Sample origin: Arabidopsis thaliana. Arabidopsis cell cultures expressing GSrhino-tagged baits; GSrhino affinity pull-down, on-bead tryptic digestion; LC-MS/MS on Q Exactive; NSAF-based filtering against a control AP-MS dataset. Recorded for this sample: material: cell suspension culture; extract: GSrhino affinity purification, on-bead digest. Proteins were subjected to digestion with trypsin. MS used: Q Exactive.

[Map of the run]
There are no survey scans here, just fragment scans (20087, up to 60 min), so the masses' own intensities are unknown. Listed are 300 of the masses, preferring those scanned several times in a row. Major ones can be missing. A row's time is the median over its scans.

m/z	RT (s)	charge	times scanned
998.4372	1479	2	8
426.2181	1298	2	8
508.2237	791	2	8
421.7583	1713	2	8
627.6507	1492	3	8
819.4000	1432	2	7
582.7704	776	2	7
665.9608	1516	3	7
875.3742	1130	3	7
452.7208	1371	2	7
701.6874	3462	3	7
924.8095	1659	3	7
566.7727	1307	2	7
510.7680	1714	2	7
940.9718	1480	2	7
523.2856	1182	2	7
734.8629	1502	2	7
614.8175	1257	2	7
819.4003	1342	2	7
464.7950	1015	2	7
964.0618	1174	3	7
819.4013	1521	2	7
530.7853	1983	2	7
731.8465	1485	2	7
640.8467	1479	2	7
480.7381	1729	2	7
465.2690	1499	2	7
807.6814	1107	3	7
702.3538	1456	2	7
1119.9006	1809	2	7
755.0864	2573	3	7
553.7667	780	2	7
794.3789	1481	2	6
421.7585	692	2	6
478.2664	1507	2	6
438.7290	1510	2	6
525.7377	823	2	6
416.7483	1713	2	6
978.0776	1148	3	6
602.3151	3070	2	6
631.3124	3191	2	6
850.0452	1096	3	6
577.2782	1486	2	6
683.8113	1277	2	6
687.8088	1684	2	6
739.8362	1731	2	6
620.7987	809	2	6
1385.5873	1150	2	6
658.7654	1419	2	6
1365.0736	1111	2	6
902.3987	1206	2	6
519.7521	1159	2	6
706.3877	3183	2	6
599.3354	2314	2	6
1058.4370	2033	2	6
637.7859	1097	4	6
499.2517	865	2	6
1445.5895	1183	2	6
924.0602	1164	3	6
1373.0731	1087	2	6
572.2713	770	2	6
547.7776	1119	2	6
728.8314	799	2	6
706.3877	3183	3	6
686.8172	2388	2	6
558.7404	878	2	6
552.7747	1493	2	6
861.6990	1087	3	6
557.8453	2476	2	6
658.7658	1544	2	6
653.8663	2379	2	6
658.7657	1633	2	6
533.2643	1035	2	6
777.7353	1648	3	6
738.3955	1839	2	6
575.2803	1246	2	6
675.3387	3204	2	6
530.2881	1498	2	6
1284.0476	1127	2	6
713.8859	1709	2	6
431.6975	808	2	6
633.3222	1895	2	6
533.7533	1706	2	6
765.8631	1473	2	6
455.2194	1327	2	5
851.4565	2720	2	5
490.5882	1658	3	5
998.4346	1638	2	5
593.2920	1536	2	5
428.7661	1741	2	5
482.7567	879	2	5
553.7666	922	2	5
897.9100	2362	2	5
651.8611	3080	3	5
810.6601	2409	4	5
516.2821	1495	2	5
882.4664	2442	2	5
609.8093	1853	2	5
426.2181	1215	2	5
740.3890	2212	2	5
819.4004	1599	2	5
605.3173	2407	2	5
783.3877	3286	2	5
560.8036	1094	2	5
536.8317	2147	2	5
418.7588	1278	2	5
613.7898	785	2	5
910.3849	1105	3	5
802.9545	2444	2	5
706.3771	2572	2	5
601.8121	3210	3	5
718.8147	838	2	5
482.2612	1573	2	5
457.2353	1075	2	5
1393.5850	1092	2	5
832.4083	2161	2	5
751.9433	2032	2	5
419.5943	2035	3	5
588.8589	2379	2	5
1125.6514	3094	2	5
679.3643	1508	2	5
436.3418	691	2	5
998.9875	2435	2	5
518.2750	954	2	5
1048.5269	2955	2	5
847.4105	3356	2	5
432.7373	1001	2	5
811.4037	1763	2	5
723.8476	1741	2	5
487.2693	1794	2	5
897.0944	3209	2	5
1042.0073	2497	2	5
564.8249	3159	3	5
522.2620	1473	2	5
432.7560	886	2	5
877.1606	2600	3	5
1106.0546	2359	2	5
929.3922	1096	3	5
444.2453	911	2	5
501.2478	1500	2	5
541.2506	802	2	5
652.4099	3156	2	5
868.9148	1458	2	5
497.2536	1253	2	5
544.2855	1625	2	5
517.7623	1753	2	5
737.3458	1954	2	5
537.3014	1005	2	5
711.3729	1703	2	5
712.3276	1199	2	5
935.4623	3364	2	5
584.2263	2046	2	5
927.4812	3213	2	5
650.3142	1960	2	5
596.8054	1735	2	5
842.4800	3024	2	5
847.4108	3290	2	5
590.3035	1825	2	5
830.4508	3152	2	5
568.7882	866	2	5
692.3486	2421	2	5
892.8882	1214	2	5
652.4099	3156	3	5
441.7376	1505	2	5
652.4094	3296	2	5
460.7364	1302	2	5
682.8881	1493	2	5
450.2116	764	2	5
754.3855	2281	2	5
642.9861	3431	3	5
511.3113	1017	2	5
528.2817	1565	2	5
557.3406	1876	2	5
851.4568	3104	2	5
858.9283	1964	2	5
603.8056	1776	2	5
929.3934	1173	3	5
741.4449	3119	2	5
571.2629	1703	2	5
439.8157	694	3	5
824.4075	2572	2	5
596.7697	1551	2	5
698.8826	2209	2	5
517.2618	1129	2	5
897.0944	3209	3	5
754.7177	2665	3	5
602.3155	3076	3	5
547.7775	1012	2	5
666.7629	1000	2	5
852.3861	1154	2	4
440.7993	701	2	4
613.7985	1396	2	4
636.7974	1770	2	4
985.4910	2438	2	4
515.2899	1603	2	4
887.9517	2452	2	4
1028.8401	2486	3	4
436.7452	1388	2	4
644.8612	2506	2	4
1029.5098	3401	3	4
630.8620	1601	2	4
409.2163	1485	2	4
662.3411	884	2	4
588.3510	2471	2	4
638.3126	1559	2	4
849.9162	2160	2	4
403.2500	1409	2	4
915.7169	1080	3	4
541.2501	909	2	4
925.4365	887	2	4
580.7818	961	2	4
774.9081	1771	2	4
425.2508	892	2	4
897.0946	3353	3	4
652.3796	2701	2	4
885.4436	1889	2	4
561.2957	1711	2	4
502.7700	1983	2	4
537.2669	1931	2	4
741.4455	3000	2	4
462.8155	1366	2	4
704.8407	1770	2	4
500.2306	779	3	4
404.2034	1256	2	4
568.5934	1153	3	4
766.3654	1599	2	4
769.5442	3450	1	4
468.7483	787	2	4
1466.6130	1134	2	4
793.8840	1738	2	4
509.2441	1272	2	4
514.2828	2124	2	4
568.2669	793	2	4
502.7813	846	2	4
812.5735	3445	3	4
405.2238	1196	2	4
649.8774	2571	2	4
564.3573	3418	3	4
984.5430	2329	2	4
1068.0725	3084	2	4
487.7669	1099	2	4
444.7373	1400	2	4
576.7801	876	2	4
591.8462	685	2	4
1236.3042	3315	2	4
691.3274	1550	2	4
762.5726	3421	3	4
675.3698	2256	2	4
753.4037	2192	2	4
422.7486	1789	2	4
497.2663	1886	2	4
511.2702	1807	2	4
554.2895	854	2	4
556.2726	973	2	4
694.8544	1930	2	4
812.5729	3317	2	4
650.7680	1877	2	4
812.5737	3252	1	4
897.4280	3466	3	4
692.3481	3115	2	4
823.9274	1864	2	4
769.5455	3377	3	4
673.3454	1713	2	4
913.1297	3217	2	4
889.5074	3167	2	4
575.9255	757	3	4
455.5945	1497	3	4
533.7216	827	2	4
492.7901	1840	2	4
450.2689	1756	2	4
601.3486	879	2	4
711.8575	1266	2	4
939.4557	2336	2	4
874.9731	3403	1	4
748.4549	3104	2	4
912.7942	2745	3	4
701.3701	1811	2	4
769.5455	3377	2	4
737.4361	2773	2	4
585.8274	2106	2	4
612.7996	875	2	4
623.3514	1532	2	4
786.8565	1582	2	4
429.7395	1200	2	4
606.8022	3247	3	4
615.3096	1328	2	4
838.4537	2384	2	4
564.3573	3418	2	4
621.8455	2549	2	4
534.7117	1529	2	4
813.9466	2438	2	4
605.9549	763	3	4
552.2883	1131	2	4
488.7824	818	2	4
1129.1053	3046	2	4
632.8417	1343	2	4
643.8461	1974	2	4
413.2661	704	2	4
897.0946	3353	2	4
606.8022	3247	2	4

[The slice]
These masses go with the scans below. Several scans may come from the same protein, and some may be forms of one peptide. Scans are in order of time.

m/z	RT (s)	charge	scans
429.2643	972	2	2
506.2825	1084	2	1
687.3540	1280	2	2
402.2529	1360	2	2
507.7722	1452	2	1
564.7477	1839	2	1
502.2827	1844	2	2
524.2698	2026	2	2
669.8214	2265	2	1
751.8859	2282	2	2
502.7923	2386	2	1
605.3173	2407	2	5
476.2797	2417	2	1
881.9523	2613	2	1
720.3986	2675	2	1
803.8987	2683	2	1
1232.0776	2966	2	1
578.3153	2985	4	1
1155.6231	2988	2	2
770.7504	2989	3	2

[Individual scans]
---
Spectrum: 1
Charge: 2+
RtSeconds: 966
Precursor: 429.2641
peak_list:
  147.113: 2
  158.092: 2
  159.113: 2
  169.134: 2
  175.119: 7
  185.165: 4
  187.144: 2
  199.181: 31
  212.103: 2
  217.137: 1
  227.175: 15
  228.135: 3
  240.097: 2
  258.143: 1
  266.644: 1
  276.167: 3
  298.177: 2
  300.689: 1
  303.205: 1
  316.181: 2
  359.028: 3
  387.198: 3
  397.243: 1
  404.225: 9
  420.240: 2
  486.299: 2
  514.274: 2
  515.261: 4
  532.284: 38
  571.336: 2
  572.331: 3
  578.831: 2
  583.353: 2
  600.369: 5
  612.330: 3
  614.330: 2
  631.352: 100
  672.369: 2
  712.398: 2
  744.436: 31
Peptide: ILVQQTR
ID confidence: 99%
Fragment assignments: y(1) = 175.12; y(2) = 276.17; y(3) = 404.23; y(4) = 532.28; y(4)^2 = 266.64; y(5) = 631.35; y(5)^2 = 316.18; y(6) = 744.44; b(2) = 227.18; y(1)-NH3 = 158.09; y(3)-NH3 = 387.20; y(4)-H2O = 514.27; y(4)-NH3 = 515.26; y(5)-NH3 = 614.33; a(2) = 199.18; int(VQ) = 228.14

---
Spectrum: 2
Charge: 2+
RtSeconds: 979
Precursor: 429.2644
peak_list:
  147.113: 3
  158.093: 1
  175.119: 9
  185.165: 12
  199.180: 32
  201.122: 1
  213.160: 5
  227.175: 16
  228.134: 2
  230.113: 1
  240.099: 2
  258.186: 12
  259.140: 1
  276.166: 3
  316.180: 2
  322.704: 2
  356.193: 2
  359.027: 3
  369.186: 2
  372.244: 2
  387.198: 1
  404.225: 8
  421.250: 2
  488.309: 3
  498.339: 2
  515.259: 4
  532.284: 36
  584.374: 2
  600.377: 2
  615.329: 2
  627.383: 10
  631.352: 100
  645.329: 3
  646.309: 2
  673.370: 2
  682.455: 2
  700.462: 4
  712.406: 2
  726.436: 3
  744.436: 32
The same precursor as scan 1 and at about the same time. The peaks in common include scan 1's b(2), y(1), y(2), y(3), y(4), y(5), y(5)^2 and y(6).
Peptide: ILVQQTR
ID confidence: 99%
Fragment assignments: y(1) = 175.12; y(2) = 276.17; y(3) = 404.23; y(4) = 532.28; y(5) = 631.35; y(5)^2 = 316.18; y(6) = 744.44; b(2) = 227.18; y(1)-NH3 = 158.09; y(2)-NH3 = 259.14; y(3)-NH3 = 387.20; y(4)-NH3 = 515.26; a(2) = 199.18; int(LV-CO) = 185.17; int(LV) = 213.16; int(VQ) = 228.13; int(QT) = 230.11; int(VQQ) = 356.19

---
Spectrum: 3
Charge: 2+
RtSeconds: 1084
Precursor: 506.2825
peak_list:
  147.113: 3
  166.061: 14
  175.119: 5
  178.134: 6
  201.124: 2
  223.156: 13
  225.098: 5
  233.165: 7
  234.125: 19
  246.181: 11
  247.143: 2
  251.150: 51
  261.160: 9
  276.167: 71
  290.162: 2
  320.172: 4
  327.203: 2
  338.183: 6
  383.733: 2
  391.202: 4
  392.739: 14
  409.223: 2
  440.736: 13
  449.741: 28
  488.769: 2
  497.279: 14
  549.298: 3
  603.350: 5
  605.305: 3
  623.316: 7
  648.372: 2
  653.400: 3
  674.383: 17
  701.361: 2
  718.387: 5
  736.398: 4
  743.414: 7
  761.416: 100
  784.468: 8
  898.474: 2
Peptide: LHSAVLDTR
ID confidence: 99%
Fragment assignments: y(1) = 175.12; y(2) = 276.17; y(5) = 603.35; y(6) = 674.38; y(7) = 761.42; y(8) = 898.47; y(8)^2 = 449.74; b(2) = 251.15; b(3) = 338.18; b(4) = 409.22; b(7) = 736.40; y(8)-H2O^2 = 440.74; b(3)-H2O = 320.17; b(7)-H2O = 718.39; a(2) = 223.16; precursor-H2O^2 = 497.28; int(HS) = 225.10

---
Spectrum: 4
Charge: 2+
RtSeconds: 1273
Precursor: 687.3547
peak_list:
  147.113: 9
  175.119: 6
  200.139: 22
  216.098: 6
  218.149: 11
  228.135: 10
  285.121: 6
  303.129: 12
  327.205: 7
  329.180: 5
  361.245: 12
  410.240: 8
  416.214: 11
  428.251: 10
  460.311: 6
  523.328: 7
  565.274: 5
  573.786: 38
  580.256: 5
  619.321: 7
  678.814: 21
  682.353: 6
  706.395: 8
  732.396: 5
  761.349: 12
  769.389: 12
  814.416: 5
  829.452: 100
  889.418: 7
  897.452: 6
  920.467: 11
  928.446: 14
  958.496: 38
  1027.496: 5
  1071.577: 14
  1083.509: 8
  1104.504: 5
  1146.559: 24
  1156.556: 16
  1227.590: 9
Peptide: RQDDIVSNVEAK
ID confidence: 90%
Fragment assignments: y(1) = 147.11; y(2) = 218.15; b(8) = 928.45; b(10) = 1156.56; b(11) = 1227.59; y(2)-H2O = 200.14; y(3)-H2O = 329.18; y(4)-H2O = 428.25
Likely interfering peptide: SSQIEPISTQQR [z=2] - y(1) = 175.12; b(3) = 303.13; b(4) = 416.21; y(6) = 732.40; y(7) = 829.45; y(8) = 958.50; y(9) = 1071.58

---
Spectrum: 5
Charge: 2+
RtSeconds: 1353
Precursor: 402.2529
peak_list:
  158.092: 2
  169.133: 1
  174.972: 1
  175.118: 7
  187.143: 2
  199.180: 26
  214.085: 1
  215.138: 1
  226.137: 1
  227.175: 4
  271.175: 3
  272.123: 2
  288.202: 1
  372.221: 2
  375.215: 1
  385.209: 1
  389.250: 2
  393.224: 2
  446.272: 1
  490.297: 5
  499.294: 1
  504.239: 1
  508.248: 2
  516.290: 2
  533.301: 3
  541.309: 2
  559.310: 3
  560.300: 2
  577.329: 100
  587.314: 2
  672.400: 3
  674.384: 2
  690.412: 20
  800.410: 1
Peptide: IISTTLR
ID confidence: 99%
Fragment assignments: y(1) = 175.12; y(2) = 288.20; y(3) = 389.25; y(4) = 490.30; y(5) = 577.33; y(6) = 690.41; b(2) = 227.18; y(1)-NH3 = 158.09; y(2)-NH3 = 271.18; y(3)-NH3 = 372.22; y(5)-NH3 = 560.30; y(6)-H2O = 672.40; a(2) = 199.18; int(TL-CO) = 187.14; int(TL) = 215.14

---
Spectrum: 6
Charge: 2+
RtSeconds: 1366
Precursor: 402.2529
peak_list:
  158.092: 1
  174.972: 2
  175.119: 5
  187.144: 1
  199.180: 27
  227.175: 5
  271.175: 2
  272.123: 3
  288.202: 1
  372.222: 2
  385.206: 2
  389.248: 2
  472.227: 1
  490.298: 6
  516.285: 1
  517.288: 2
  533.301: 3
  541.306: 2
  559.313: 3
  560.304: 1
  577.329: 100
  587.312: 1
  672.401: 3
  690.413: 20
Same precursor as scan 5 and at about the same time. The peaks in common include scan 5's b(2), y(1), y(2), y(3), y(4), y(5) and y(6).
Peptide: IISTTLR
ID confidence: 99%
Fragment assignments: y(1) = 175.12; y(2) = 288.20; y(3) = 389.25; y(4) = 490.30; y(5) = 577.33; y(6) = 690.41; b(2) = 227.18; y(1)-NH3 = 158.09; y(2)-NH3 = 271.18; y(3)-NH3 = 372.22; y(5)-H2O = 559.31; y(5)-NH3 = 560.30; y(6)-H2O = 672.40; a(2) = 199.18

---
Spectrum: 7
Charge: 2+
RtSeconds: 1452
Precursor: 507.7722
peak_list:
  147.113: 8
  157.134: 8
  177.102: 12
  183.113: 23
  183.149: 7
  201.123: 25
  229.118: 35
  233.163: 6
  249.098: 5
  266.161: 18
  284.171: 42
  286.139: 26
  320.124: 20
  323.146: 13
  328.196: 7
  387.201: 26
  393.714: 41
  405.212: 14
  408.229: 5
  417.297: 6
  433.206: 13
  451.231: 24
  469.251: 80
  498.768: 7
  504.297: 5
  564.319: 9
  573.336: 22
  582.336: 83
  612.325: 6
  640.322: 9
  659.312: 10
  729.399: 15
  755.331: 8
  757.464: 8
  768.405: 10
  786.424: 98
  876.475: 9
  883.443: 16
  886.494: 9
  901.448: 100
Peptide: LDGFLGQHK
ID confidence: 99%
Fragment assignments: y(1) = 147.11; y(2) = 284.17; y(4) = 469.25; y(5) = 582.34; y(6) = 729.40; y(7) = 786.42; y(7)^2 = 393.71; y(8) = 901.45; y(8)^2 = 451.23; b(2) = 229.12; b(3) = 286.14; b(4) = 433.21; y(2)-H2O = 266.16; y(8)-H2O = 883.44; a(2) = 201.12; a(4) = 405.21; precursor-H2O^2 = 498.77; int(DGF) = 320.12; int(GQH) = 323.15

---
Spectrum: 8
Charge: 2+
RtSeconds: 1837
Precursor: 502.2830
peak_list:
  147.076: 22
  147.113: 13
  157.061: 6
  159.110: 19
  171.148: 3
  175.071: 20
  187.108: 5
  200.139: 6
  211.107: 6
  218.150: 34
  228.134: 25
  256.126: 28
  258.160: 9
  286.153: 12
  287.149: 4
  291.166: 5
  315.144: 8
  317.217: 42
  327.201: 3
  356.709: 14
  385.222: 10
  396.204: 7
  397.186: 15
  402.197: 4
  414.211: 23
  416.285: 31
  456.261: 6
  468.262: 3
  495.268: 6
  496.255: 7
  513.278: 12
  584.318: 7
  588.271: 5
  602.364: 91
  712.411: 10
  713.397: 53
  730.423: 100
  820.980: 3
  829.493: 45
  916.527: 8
Peptide: SSVQWVVAK
ID confidence: 99%
Fragment assignments: y(1) = 147.11; y(2) = 218.15; y(3) = 317.22; y(4) = 416.29; y(5) = 602.36; y(6) = 730.42; y(7) = 829.49; y(8) = 916.53; b(2) = 175.07; b(4) = 402.20; b(5) = 588.27; y(2)-H2O = 200.14; y(6)-NH3 = 713.40; b(2)-H2O = 157.06; b(3)-H2O = 256.13; a(2) = 147.08; int(SV) = 187.11; int(VQ) = 228.13; int(WV-CO) = 258.16; int(WV) = 286.15; int(QW-CO) = 287.15; int(QW) = 315.14; int(WVV) = 385.22; int(VQW) = 414.21; int(WVVA) = 456.26; int(VQWV) = 513.28

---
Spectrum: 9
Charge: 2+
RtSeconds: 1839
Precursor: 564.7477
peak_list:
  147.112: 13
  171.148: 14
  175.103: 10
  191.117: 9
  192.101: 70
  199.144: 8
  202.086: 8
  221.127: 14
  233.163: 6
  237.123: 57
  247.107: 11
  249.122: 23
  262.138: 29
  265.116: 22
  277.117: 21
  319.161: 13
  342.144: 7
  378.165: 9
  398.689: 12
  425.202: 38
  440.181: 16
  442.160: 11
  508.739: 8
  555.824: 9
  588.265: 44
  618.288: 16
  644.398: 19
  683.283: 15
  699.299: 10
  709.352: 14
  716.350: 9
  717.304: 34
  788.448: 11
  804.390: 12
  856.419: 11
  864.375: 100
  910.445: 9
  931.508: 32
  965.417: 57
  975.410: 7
Peptide: YTFEYYDK
ID confidence: 99%
Fragment assignments: y(1) = 147.11; y(2) = 262.14; y(3) = 425.20; y(4) = 588.27; y(5) = 717.30; y(6) = 864.38; y(7) = 965.42; b(2) = 265.12; y(5)-H2O = 699.30; b(2)-H2O = 247.11; a(2) = 237.12; int(TF-CO) = 221.13; int(TF) = 249.12; int(FE) = 277.12; int(TFE) = 378.17; int(FEY) = 440.18; int(YYD) = 442.16

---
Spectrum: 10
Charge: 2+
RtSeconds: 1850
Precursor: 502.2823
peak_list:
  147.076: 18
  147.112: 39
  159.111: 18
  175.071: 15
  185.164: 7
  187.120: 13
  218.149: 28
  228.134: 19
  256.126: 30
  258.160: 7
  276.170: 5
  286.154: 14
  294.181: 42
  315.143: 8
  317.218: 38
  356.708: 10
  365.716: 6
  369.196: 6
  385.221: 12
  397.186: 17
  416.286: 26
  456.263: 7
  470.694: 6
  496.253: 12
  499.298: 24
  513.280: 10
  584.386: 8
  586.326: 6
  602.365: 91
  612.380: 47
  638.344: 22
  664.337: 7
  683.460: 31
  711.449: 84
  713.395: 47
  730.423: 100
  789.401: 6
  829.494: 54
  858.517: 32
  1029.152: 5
Same precursor as scan 8 and at about the same time. Shared peaks include that scan's b(2), y(1), y(2), y(3), y(4), y(5), y(6) and y(7).
Peptide: SSVQWVVAK
ID confidence: 99%
Fragment assignments: y(1) = 147.11; y(2) = 218.15; y(3) = 317.22; y(4) = 416.29; y(5) = 602.37; y(6) = 730.42; y(6)^2 = 365.72; y(7) = 829.49; b(2) = 175.07; y(6)-NH3 = 713.40; b(3)-H2O = 256.13; a(2) = 147.08; int(VQ) = 228.13; int(WV-CO) = 258.16; int(WV) = 286.15; int(QW) = 315.14; int(WVV) = 385.22; int(VQWV) = 513.28

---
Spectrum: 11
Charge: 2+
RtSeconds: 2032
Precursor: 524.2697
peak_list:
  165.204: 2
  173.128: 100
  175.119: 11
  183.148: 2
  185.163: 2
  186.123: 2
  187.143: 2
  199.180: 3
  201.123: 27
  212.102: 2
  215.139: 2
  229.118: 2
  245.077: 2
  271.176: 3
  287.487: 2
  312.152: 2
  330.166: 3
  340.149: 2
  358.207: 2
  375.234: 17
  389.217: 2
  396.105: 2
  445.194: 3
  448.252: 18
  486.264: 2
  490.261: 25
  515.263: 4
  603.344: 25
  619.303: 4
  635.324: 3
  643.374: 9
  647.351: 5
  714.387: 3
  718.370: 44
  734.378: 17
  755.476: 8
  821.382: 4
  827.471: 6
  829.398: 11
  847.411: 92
Peptide: SLEDLDSLR
ID confidence: 99%
Fragment assignments: y(1) = 175.12; y(3) = 375.23; y(4) = 490.26; y(5) = 603.34; y(6) = 718.37; y(7) = 847.41; b(2) = 201.12; b(3) = 330.17; b(4) = 445.19; y(2)-NH3 = 271.18; y(3)-NH3 = 358.21; y(7)-H2O = 829.40; b(3)-H2O = 312.15; a(2) = 173.13; precursor-H2O^2 = 515.26; int(DL) = 229.12; int(ED) = 245.08

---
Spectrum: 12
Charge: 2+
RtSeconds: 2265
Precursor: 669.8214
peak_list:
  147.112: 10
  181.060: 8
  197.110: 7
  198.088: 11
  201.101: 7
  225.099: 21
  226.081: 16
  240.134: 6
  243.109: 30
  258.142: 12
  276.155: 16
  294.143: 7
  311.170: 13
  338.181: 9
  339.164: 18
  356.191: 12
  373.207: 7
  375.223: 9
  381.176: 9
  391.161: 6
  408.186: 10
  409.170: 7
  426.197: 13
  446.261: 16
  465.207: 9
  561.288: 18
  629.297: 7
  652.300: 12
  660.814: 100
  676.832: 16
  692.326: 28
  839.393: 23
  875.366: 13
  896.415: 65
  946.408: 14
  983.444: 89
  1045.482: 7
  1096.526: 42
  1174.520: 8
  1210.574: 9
Peptide: QNLSGFMDAVEK
ID confidence: 99%
Fragment assignments: y(1) = 147.11; y(2) = 276.16; y(3) = 375.22; y(4) = 446.26; y(5) = 561.29; y(6) = 692.33; y(7) = 839.39; y(8) = 896.42; y(9) = 983.44; y(10) = 1096.53; y(11) = 1210.57; b(2) = 243.11; b(3) = 356.19; y(2)-H2O = 258.14; b(2)-H2O = 225.10; b(2)-NH3 = 226.08; b(3)-H2O = 338.18; b(3)-NH3 = 339.16; b(4)-NH3 = 426.20; b(6)-H2O = 629.30; b(8)-H2O = 875.37; b(9)-H2O = 946.41; b(10)-H2O = 1045.48; b(11)-H2O = 1174.52; precursor-H2O^2 = 660.81

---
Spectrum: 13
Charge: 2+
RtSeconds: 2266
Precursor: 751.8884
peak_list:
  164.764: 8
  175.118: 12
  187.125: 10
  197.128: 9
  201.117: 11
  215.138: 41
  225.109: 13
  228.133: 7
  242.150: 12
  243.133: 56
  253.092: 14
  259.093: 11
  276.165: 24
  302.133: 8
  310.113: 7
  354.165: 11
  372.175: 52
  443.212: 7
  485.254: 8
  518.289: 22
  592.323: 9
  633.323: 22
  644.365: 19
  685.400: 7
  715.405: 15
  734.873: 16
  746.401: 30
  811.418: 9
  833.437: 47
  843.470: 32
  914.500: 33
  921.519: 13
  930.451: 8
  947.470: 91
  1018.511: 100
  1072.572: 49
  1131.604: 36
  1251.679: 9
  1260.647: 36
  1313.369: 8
Peptide: LEELANSLDLETR
ID confidence: 99%
Fragment assignments: y(1) = 175.12; y(2) = 276.17; y(4) = 518.29; y(5) = 633.32; y(6) = 746.40; y(7) = 833.44; y(8) = 947.47; y(9) = 1018.51; y(10) = 1131.60; y(11) = 1260.65; b(2) = 243.13; b(3) = 372.18; b(4) = 485.25; y(8)-NH3 = 930.45; b(3)-H2O = 354.17; a(2) = 215.14; int(EE) = 259.09; int(EELA) = 443.21

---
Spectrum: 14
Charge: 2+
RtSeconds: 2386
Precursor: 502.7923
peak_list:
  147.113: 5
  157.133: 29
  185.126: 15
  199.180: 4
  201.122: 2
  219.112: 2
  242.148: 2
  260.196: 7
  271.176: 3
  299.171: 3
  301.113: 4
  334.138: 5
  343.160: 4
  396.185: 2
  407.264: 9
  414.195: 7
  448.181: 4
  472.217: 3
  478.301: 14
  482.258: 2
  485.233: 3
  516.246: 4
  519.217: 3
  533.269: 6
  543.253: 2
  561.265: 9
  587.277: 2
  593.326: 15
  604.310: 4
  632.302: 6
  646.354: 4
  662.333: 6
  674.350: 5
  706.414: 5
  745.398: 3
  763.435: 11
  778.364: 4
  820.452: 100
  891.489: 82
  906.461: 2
Peptide: IAGGIDAFLK
ID confidence: 99%
Fragment assignments: y(1) = 147.11; y(2) = 260.20; y(3) = 407.26; y(4) = 478.30; y(5) = 593.33; y(6) = 706.41; y(7) = 763.44; y(8) = 820.45; y(9) = 891.49; b(2) = 185.13; b(3) = 242.15; b(4) = 299.17; a(2) = 157.13; a(4) = 271.18; int(AF) = 219.11; int(DAF) = 334.14; int(GGID) = 343.16

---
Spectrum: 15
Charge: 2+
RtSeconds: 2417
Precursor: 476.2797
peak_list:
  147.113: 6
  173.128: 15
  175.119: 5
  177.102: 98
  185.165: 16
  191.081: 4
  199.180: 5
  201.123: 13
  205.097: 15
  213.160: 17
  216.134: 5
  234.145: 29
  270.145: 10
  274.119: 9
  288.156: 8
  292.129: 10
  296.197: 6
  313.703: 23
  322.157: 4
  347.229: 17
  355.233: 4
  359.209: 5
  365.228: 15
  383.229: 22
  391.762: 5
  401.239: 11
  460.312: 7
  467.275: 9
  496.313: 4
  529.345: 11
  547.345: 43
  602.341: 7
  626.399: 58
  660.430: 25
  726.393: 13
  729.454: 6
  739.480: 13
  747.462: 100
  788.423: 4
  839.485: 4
Peptide: GFSLSLISK
ID confidence: 99%
Fragment assignments: y(1) = 147.11; y(2) = 234.15; y(3) = 347.23; y(4) = 460.31; y(5) = 547.35; y(6) = 660.43; y(7) = 747.46; b(2) = 205.10; b(3) = 292.13; y(2)-H2O = 216.13; y(7)-H2O = 729.45; y(7)-H2O^2 = 365.23; b(3)-H2O = 274.12; a(2) = 177.10; precursor-H2O^2 = 467.28; int(SL-CO) = 173.13; int(SL) = 201.12; int(SLS-H2O) = 270.15; int(SLS) = 288.16; int(SLSL) = 401.24

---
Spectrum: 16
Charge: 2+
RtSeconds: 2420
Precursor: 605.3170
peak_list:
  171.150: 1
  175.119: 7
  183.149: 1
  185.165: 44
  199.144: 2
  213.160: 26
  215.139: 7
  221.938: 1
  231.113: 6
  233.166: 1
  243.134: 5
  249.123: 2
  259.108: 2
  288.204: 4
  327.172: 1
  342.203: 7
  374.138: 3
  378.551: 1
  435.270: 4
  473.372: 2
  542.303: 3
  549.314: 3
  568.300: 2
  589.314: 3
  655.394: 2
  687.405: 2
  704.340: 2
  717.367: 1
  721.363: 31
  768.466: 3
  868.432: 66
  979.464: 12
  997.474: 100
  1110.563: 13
Peptide: VLEFDGNFIR
ID confidence: 99%
Fragment assignments: y(1) = 175.12; y(2) = 288.20; y(3) = 435.27; y(4) = 549.31; y(6) = 721.36; y(7) = 868.43; y(8) = 997.47; y(9) = 1110.56; b(2) = 213.16; b(3) = 342.20; y(5)-NH3 = 589.31; y(6)-NH3 = 704.34; y(8)-H2O = 979.46; a(2) = 185.17; int(LE-CO) = 215.14; int(LE) = 243.13

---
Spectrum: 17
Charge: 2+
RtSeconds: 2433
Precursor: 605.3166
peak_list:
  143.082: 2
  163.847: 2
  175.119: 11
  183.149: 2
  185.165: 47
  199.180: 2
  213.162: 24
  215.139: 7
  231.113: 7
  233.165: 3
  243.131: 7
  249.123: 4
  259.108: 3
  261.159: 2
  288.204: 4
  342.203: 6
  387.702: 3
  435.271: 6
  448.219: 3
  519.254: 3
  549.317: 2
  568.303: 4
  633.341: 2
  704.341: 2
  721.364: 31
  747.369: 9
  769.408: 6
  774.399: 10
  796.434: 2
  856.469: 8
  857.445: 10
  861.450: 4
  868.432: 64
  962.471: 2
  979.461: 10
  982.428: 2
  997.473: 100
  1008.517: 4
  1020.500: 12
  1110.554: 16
The same precursor as scan 16 and at about the same time. Recurring here: scan 16's y(1), y(2), y(3), y(4), y(6), y(7), y(8) and y(9).
Peptide: VLEFDGNFIR
ID confidence: 99%
Fragment assignments: y(1) = 175.12; y(2) = 288.20; y(3) = 435.27; y(4) = 549.32; y(6) = 721.36; y(7) = 868.43; y(8) = 997.47; y(9) = 1110.55; b(2) = 213.16; b(3) = 342.20; y(6)-NH3 = 704.34; y(8)-H2O = 979.46; a(2) = 185.17; int(FI-CO) = 233.17; int(FI) = 261.16

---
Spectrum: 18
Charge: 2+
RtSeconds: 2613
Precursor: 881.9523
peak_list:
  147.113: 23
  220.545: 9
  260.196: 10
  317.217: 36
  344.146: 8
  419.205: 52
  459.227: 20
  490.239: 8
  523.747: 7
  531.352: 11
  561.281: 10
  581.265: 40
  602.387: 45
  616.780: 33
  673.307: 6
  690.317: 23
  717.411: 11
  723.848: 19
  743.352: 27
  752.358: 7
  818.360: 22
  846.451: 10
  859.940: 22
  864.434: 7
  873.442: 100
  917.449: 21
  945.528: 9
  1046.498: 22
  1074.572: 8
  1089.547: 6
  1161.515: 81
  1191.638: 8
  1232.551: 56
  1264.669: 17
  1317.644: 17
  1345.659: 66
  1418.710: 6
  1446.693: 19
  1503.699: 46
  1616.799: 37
Peptide: RFDAAEQVEDALTGLK
ID confidence: 99%
Fragment assignments: y(1) = 147.11; y(2) = 260.20; y(3) = 317.22; y(5) = 531.35; y(6) = 602.39; y(7) = 717.41; y(8) = 846.45; y(9) = 945.53; b(3) = 419.21; b(4) = 490.24; b(5) = 561.28; b(6) = 690.32; b(8) = 917.45; b(8)^2 = 459.23; b(9) = 1046.50; b(9)^2 = 523.75; b(10) = 1161.52; b(10)^2 = 581.27; b(11) = 1232.55; b(11)^2 = 616.78; b(12) = 1345.66; b(13) = 1446.69; b(13)^2 = 723.85; b(14) = 1503.70; b(14)^2 = 752.36; b(15) = 1616.80; b(6)-NH3 = 673.31; b(14)-H2O^2 = 743.35; a(12) = 1317.64; precursor-NH3^2 = 873.44; int(VED) = 344.15

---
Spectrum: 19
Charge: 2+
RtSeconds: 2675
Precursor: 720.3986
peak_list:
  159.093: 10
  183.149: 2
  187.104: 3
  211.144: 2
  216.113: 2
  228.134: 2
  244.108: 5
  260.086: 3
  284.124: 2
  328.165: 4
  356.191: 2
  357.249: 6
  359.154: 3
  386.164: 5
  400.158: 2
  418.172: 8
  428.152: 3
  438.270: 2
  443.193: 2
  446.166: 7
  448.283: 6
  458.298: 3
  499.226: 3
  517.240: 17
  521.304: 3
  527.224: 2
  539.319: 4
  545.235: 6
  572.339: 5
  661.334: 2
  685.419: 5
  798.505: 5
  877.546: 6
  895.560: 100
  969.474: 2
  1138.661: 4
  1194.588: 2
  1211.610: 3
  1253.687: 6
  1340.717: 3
Peptide: VSDGWPLLNTPLK
ID confidence: 99%
Fragment assignments: y(3) = 357.25; y(4) = 458.30; y(5) = 572.34; y(6) = 685.42; y(7) = 798.51; y(8) = 895.56; y(8)^2 = 448.28; y(10) = 1138.66; y(11) = 1253.69; y(12) = 1340.72; b(2) = 187.10; b(4) = 359.15; b(5) = 545.24; y(8)-H2O = 877.55; b(3)-H2O = 284.12; b(5)-H2O = 527.22; a(5) = 517.24; int(PL-CO) = 183.15; int(PL) = 211.14; int(GW-CO) = 216.11; int(LN) = 228.13; int(GW) = 244.11; int(SDG) = 260.09; int(PLLN) = 438.27; int(SDGW) = 446.17; int(PLLNT) = 539.32; Imm-W = 159.09

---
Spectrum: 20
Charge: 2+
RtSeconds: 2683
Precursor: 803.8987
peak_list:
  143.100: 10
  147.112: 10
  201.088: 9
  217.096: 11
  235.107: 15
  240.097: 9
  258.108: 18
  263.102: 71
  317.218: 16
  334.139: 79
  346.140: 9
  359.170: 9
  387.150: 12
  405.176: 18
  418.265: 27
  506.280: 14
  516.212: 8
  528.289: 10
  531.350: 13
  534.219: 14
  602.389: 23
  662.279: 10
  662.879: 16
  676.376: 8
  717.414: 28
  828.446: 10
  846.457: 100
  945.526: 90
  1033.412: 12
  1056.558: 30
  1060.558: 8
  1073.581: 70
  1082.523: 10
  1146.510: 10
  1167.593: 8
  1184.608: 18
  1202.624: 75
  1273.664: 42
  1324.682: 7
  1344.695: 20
Against scan 18, the neutral mass is about 156.11 Da lighter. Recurring here: that scan's y(1), y(3), y(5), y(6), y(7), y(8) and y(9). Shifted by that mass: scan 18's b(3) to 263.10 (b(2) here), b(4) to 334.14 (b(3) here), b(5) to 405.18 (b(4) here), b(6) to 534.22 (b(5) here).
Peptide: FDAAEQVEDALTGLK
ID confidence: 99%
Fragment assignments: y(1) = 147.11; y(3) = 317.22; y(4) = 418.27; y(5) = 531.35; y(6) = 602.39; y(7) = 717.41; y(8) = 846.46; y(9) = 945.53; y(10) = 1073.58; y(11) = 1202.62; y(12) = 1273.66; y(13) = 1344.70; b(2) = 263.10; b(3) = 334.14; b(4) = 405.18; b(5) = 534.22; b(6) = 662.28; y(8)-H2O = 828.45; y(10)-NH3 = 1056.56; y(10)-H2O^2 = 528.29; y(11)-H2O = 1184.61; b(5)-H2O = 516.21; a(2) = 235.11; int(AE) = 201.09; int(EQ-H2O) = 240.10; int(EQ) = 258.11; int(DAAE) = 387.15

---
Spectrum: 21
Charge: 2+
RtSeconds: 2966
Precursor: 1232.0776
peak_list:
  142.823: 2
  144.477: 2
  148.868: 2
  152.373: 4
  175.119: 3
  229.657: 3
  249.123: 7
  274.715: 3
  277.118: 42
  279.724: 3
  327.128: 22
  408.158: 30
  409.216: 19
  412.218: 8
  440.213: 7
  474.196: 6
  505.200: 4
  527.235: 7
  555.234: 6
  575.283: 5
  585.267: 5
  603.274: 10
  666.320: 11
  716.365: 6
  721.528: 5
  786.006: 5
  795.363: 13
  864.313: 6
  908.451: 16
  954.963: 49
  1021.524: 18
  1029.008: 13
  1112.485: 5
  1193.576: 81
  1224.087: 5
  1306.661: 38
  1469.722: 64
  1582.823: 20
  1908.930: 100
Peptide: FEMFPNDIYIGDIIEAADSFR
ID confidence: 99%
Fragment assignments: y(1) = 175.12; y(3) = 409.22; y(6) = 666.32; y(7) = 795.36; y(8) = 908.45; y(9) = 1021.52; y(11) = 1193.58; y(12) = 1306.66; y(13) = 1469.72; y(14) = 1582.82; y(17) = 1908.93; y(17)^2 = 954.96; b(2) = 277.12; b(3) = 408.16; b(4) = 555.23; b(7)-NH3 = 864.31; a(2) = 249.12; a(4) = 527.24; int(PND) = 327.13; int(PNDI) = 440.21; int(FPND) = 474.20; int(PNDIY) = 603.27; int(PNDIYI) = 716.37

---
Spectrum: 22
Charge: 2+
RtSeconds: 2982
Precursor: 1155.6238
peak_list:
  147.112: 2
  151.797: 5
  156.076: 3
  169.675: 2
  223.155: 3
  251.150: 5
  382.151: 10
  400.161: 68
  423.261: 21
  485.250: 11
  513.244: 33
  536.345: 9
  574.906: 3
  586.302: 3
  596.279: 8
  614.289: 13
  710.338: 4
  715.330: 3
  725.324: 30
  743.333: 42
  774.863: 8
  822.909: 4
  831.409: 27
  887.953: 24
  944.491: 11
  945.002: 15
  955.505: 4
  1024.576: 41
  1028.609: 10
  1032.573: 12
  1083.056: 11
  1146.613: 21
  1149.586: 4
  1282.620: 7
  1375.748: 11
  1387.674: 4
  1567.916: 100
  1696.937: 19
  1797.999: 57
Peptide: FDHITEPSELIHELLIYLK
ID confidence: 99%
Fragment assignments: y(1) = 147.11; y(3) = 423.26; y(4) = 536.35; y(8) = 1028.61; y(13) = 1567.92; y(14) = 1696.94; y(15) = 1798.00; y(17)^2 = 1024.58; b(3) = 400.16; b(4) = 513.24; b(5) = 614.29; b(6) = 743.33; b(11) = 1282.62; b(12)^2 = 710.34; b(13)^2 = 774.86; b(14)^2 = 831.41; b(15)^2 = 887.95; b(16)^2 = 944.49; b(3)-H2O = 382.15; b(5)-H2O = 596.28; b(6)-H2O = 725.32; a(4) = 485.25; precursor-H2O^2 = 1146.61; int(HI-CO) = 223.16; int(HI) = 251.15

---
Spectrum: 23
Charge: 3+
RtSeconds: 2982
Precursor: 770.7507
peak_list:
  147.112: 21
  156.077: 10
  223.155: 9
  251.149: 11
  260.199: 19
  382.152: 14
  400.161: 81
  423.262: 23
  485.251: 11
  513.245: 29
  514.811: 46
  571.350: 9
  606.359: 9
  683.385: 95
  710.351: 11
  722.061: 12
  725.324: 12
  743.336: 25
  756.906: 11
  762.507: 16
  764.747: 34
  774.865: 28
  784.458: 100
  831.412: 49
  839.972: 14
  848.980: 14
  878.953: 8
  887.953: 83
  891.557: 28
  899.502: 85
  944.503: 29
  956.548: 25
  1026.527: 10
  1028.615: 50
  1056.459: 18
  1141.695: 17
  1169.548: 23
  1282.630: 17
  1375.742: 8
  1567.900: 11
Same neutral mass as scan 22, at another charge and at about the same time. Recurring here: scan 22's b(13)^2, b(14)^2, b(15)^2, b(16)^2, y(1), y(3), y(8) and y(13).
Peptide: FDHITEPSELIHELLIYLK
ID confidence: 99%
Fragment assignments: y(1) = 147.11; y(2) = 260.20; y(3) = 423.26; y(6) = 762.51; y(7) = 891.56; y(8) = 1028.62; y(8)^2 = 514.81; y(9) = 1141.70; y(9)^2 = 571.35; y(13) = 1567.90; y(13)^2 = 784.46; y(14)^2 = 848.98; y(15)^2 = 899.50; y(17)^3 = 683.39; b(3) = 400.16; b(4) = 513.25; b(6) = 743.34; b(9) = 1056.46; b(10) = 1169.55; b(11) = 1282.63; b(12)^2 = 710.35; b(13)^2 = 774.87; b(14)^2 = 831.41; b(15)^2 = 887.95; b(16)^2 = 944.50; y(14)-H2O^2 = 839.97; b(3)-H2O = 382.15; b(6)-H2O = 725.32; b(15)-H2O^2 = 878.95; a(4) = 485.25; precursor-H2O^3 = 764.75; int(HI-CO) = 223.16; int(HI) = 251.15

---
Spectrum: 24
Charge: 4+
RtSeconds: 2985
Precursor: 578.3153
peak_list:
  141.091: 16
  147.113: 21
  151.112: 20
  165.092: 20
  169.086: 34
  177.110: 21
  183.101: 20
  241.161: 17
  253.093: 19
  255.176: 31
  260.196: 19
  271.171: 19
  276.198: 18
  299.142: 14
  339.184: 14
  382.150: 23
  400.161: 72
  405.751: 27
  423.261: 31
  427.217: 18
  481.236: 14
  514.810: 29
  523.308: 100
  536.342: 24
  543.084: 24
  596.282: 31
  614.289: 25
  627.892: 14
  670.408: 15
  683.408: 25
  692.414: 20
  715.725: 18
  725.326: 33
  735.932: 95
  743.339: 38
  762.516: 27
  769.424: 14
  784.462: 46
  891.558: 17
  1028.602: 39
The same neutral mass as scan 22, at another charge and at about the same time. Recurring here: scan 22's b(3), b(5), b(6), y(1), y(3), y(4) and y(8).
Peptide: FDHITEPSELIHELLIYLK
ID confidence: 99%
Fragment assignments: y(1) = 147.11; y(2) = 260.20; y(3) = 423.26; y(4) = 536.34; y(6) = 762.52; y(7) = 891.56; y(8) = 1028.60; y(8)^2 = 514.81; y(10)^2 = 627.89; y(11)^2 = 692.41; y(12)^2 = 735.93; y(13)^2 = 784.46; y(13)^3 = 523.31; b(3) = 400.16; b(5) = 614.29; b(6) = 743.34; y(11)-H2O^2 = 683.41; b(3)-H2O = 382.15; b(5)-H2O = 596.28; b(6)-H2O = 725.33; int(DH) = 253.09; int(PSEL) = 427.22

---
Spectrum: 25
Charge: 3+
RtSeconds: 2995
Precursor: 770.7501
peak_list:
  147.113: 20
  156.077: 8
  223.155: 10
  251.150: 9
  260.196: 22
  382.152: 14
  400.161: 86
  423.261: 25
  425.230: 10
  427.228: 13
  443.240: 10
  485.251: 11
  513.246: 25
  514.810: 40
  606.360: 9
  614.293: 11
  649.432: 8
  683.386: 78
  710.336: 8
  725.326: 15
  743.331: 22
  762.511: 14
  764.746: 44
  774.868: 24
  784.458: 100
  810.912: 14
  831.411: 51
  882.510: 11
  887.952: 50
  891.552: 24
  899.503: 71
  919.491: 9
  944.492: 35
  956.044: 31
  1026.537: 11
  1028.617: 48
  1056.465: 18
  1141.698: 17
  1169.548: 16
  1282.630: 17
The same precursor as scan 23 and at about the same time. Recurring here: that scan's y(6), y(7), y(8), y(8)^2, y(9), y(13)^2, y(15)^2 and y(17)^3.
Peptide: FDHITEPSELIHELLIYLK
ID confidence: 99%
Fragment assignments: y(1) = 147.11; y(2) = 260.20; y(3) = 423.26; y(5) = 649.43; y(6) = 762.51; y(7) = 891.55; y(8) = 1028.62; y(8)^2 = 514.81; y(9) = 1141.70; y(13)^2 = 784.46; y(15)^2 = 899.50; y(16)^2 = 956.04; y(17)^3 = 683.39; b(3) = 400.16; b(4) = 513.25; b(5) = 614.29; b(6) = 743.33; b(9) = 1056.47; b(10) = 1169.55; b(11) = 1282.63; b(13)^2 = 774.87; b(14)^2 = 831.41; b(15)^2 = 887.95; b(16)^2 = 944.49; b(3)-H2O = 382.15; b(6)-H2O = 725.33; a(4) = 485.25; precursor-H2O^3 = 764.75; int(HI-CO) = 223.16; int(HI) = 251.15

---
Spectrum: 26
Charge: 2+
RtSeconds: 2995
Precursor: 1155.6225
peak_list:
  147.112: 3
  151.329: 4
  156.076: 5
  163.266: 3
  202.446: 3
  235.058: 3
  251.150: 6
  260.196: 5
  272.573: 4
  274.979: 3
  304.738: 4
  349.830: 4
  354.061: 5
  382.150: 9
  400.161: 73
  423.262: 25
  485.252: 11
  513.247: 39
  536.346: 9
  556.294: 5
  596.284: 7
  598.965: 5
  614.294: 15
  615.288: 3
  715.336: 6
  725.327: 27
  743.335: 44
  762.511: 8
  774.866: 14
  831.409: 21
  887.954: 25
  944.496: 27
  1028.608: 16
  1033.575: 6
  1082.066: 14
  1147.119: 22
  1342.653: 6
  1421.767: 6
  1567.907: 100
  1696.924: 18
Same neutral mass as scan 23, in a different charge state and at about the same time. Recurring here: scan 23's b(15)^2, b(16)^2, y(1), y(2), y(3), y(6), y(8) and y(13).
Peptide: FDHITEPSELIHELLIYLK
ID confidence: 99%
Fragment assignments: y(1) = 147.11; y(2) = 260.20; y(3) = 423.26; y(4) = 536.35; y(6) = 762.51; y(8) = 1028.61; y(13) = 1567.91; b(3) = 400.16; b(4) = 513.25; b(5) = 614.29; b(6) = 743.34; b(13)^2 = 774.87; b(14)^2 = 831.41; b(15)^2 = 887.95; b(16)^2 = 944.50; b(3)-H2O = 382.15; b(5)-H2O = 596.28; b(6)-H2O = 725.33; a(4) = 485.25; a(6) = 715.34; precursor-NH3^2 = 1147.12; int(HI) = 251.15

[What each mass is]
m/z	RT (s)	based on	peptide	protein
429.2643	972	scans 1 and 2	ILVQQTR	Uncharacterized protein (Q9LK20)
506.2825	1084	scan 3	LHSAVLDTR	Uncharacterized protein (Q9LK20)
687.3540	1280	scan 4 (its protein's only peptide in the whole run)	RQDDIVSNVEAK	P4H7 (rests on one peptide)
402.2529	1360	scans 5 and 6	IISTTLR	Uncharacterized protein (Q9LK20)
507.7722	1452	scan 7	LDGFLGQHK	Uncharacterized protein (Q9LK20)
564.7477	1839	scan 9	YTFEYYDK	Uncharacterized protein (Q9LK20)
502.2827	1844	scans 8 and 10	SSVQWVVAK	Uncharacterized protein (Q9LK20)
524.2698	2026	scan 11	SLEDLDSLR	Uncharacterized protein (Q9LK20)
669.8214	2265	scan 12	QNLSGFMDAVEK	Uncharacterized protein (Q9LK20)
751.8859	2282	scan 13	LEELANSLDLETR	Uncharacterized protein (Q9LK20)
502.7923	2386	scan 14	IAGGIDAFLK	Uncharacterized protein (Q9LK20)
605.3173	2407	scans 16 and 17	VLEFDGNFIR	Uncharacterized protein (Q9LK20)
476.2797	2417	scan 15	GFSLSLISK	Uncharacterized protein (Q9LK20)
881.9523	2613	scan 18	RFDAAEQVEDALTGLK	Uncharacterized protein (Q9LK20)
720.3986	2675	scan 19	VSDGWPLLNTPLK	Uncharacterized protein (Q9LK20)
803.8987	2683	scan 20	FDAAEQVEDALTGLK	Uncharacterized protein (Q9LK20)
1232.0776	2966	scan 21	FEMFPNDIYIGDIIEAADSFR	Uncharacterized protein (Q9LK20)
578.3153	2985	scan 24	FDHITEPSELIHELLIYLK	Uncharacterized protein (Q9LK20)
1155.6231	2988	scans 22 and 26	FDHITEPSELIHELLIYLK	Uncharacterized protein (Q9LK20)
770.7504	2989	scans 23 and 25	FDHITEPSELIHELLIYLK	Uncharacterized protein (Q9LK20)

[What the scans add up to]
- Scans 1, 2, 3, 5, 6, 7, 8, 9, 10, 11, 12, 13, 14, 15, 16, 17, 18, 19, 20, 21, 22, 23, 24, 25 and 26: 17 peptides of Uncharacterized protein (Q9LK20). These scans cover residues 175-183, 185-210, 220-247, 256-276, 280-297, 302-308, 320-327, 335-357 and 370-410 of its 421 residues.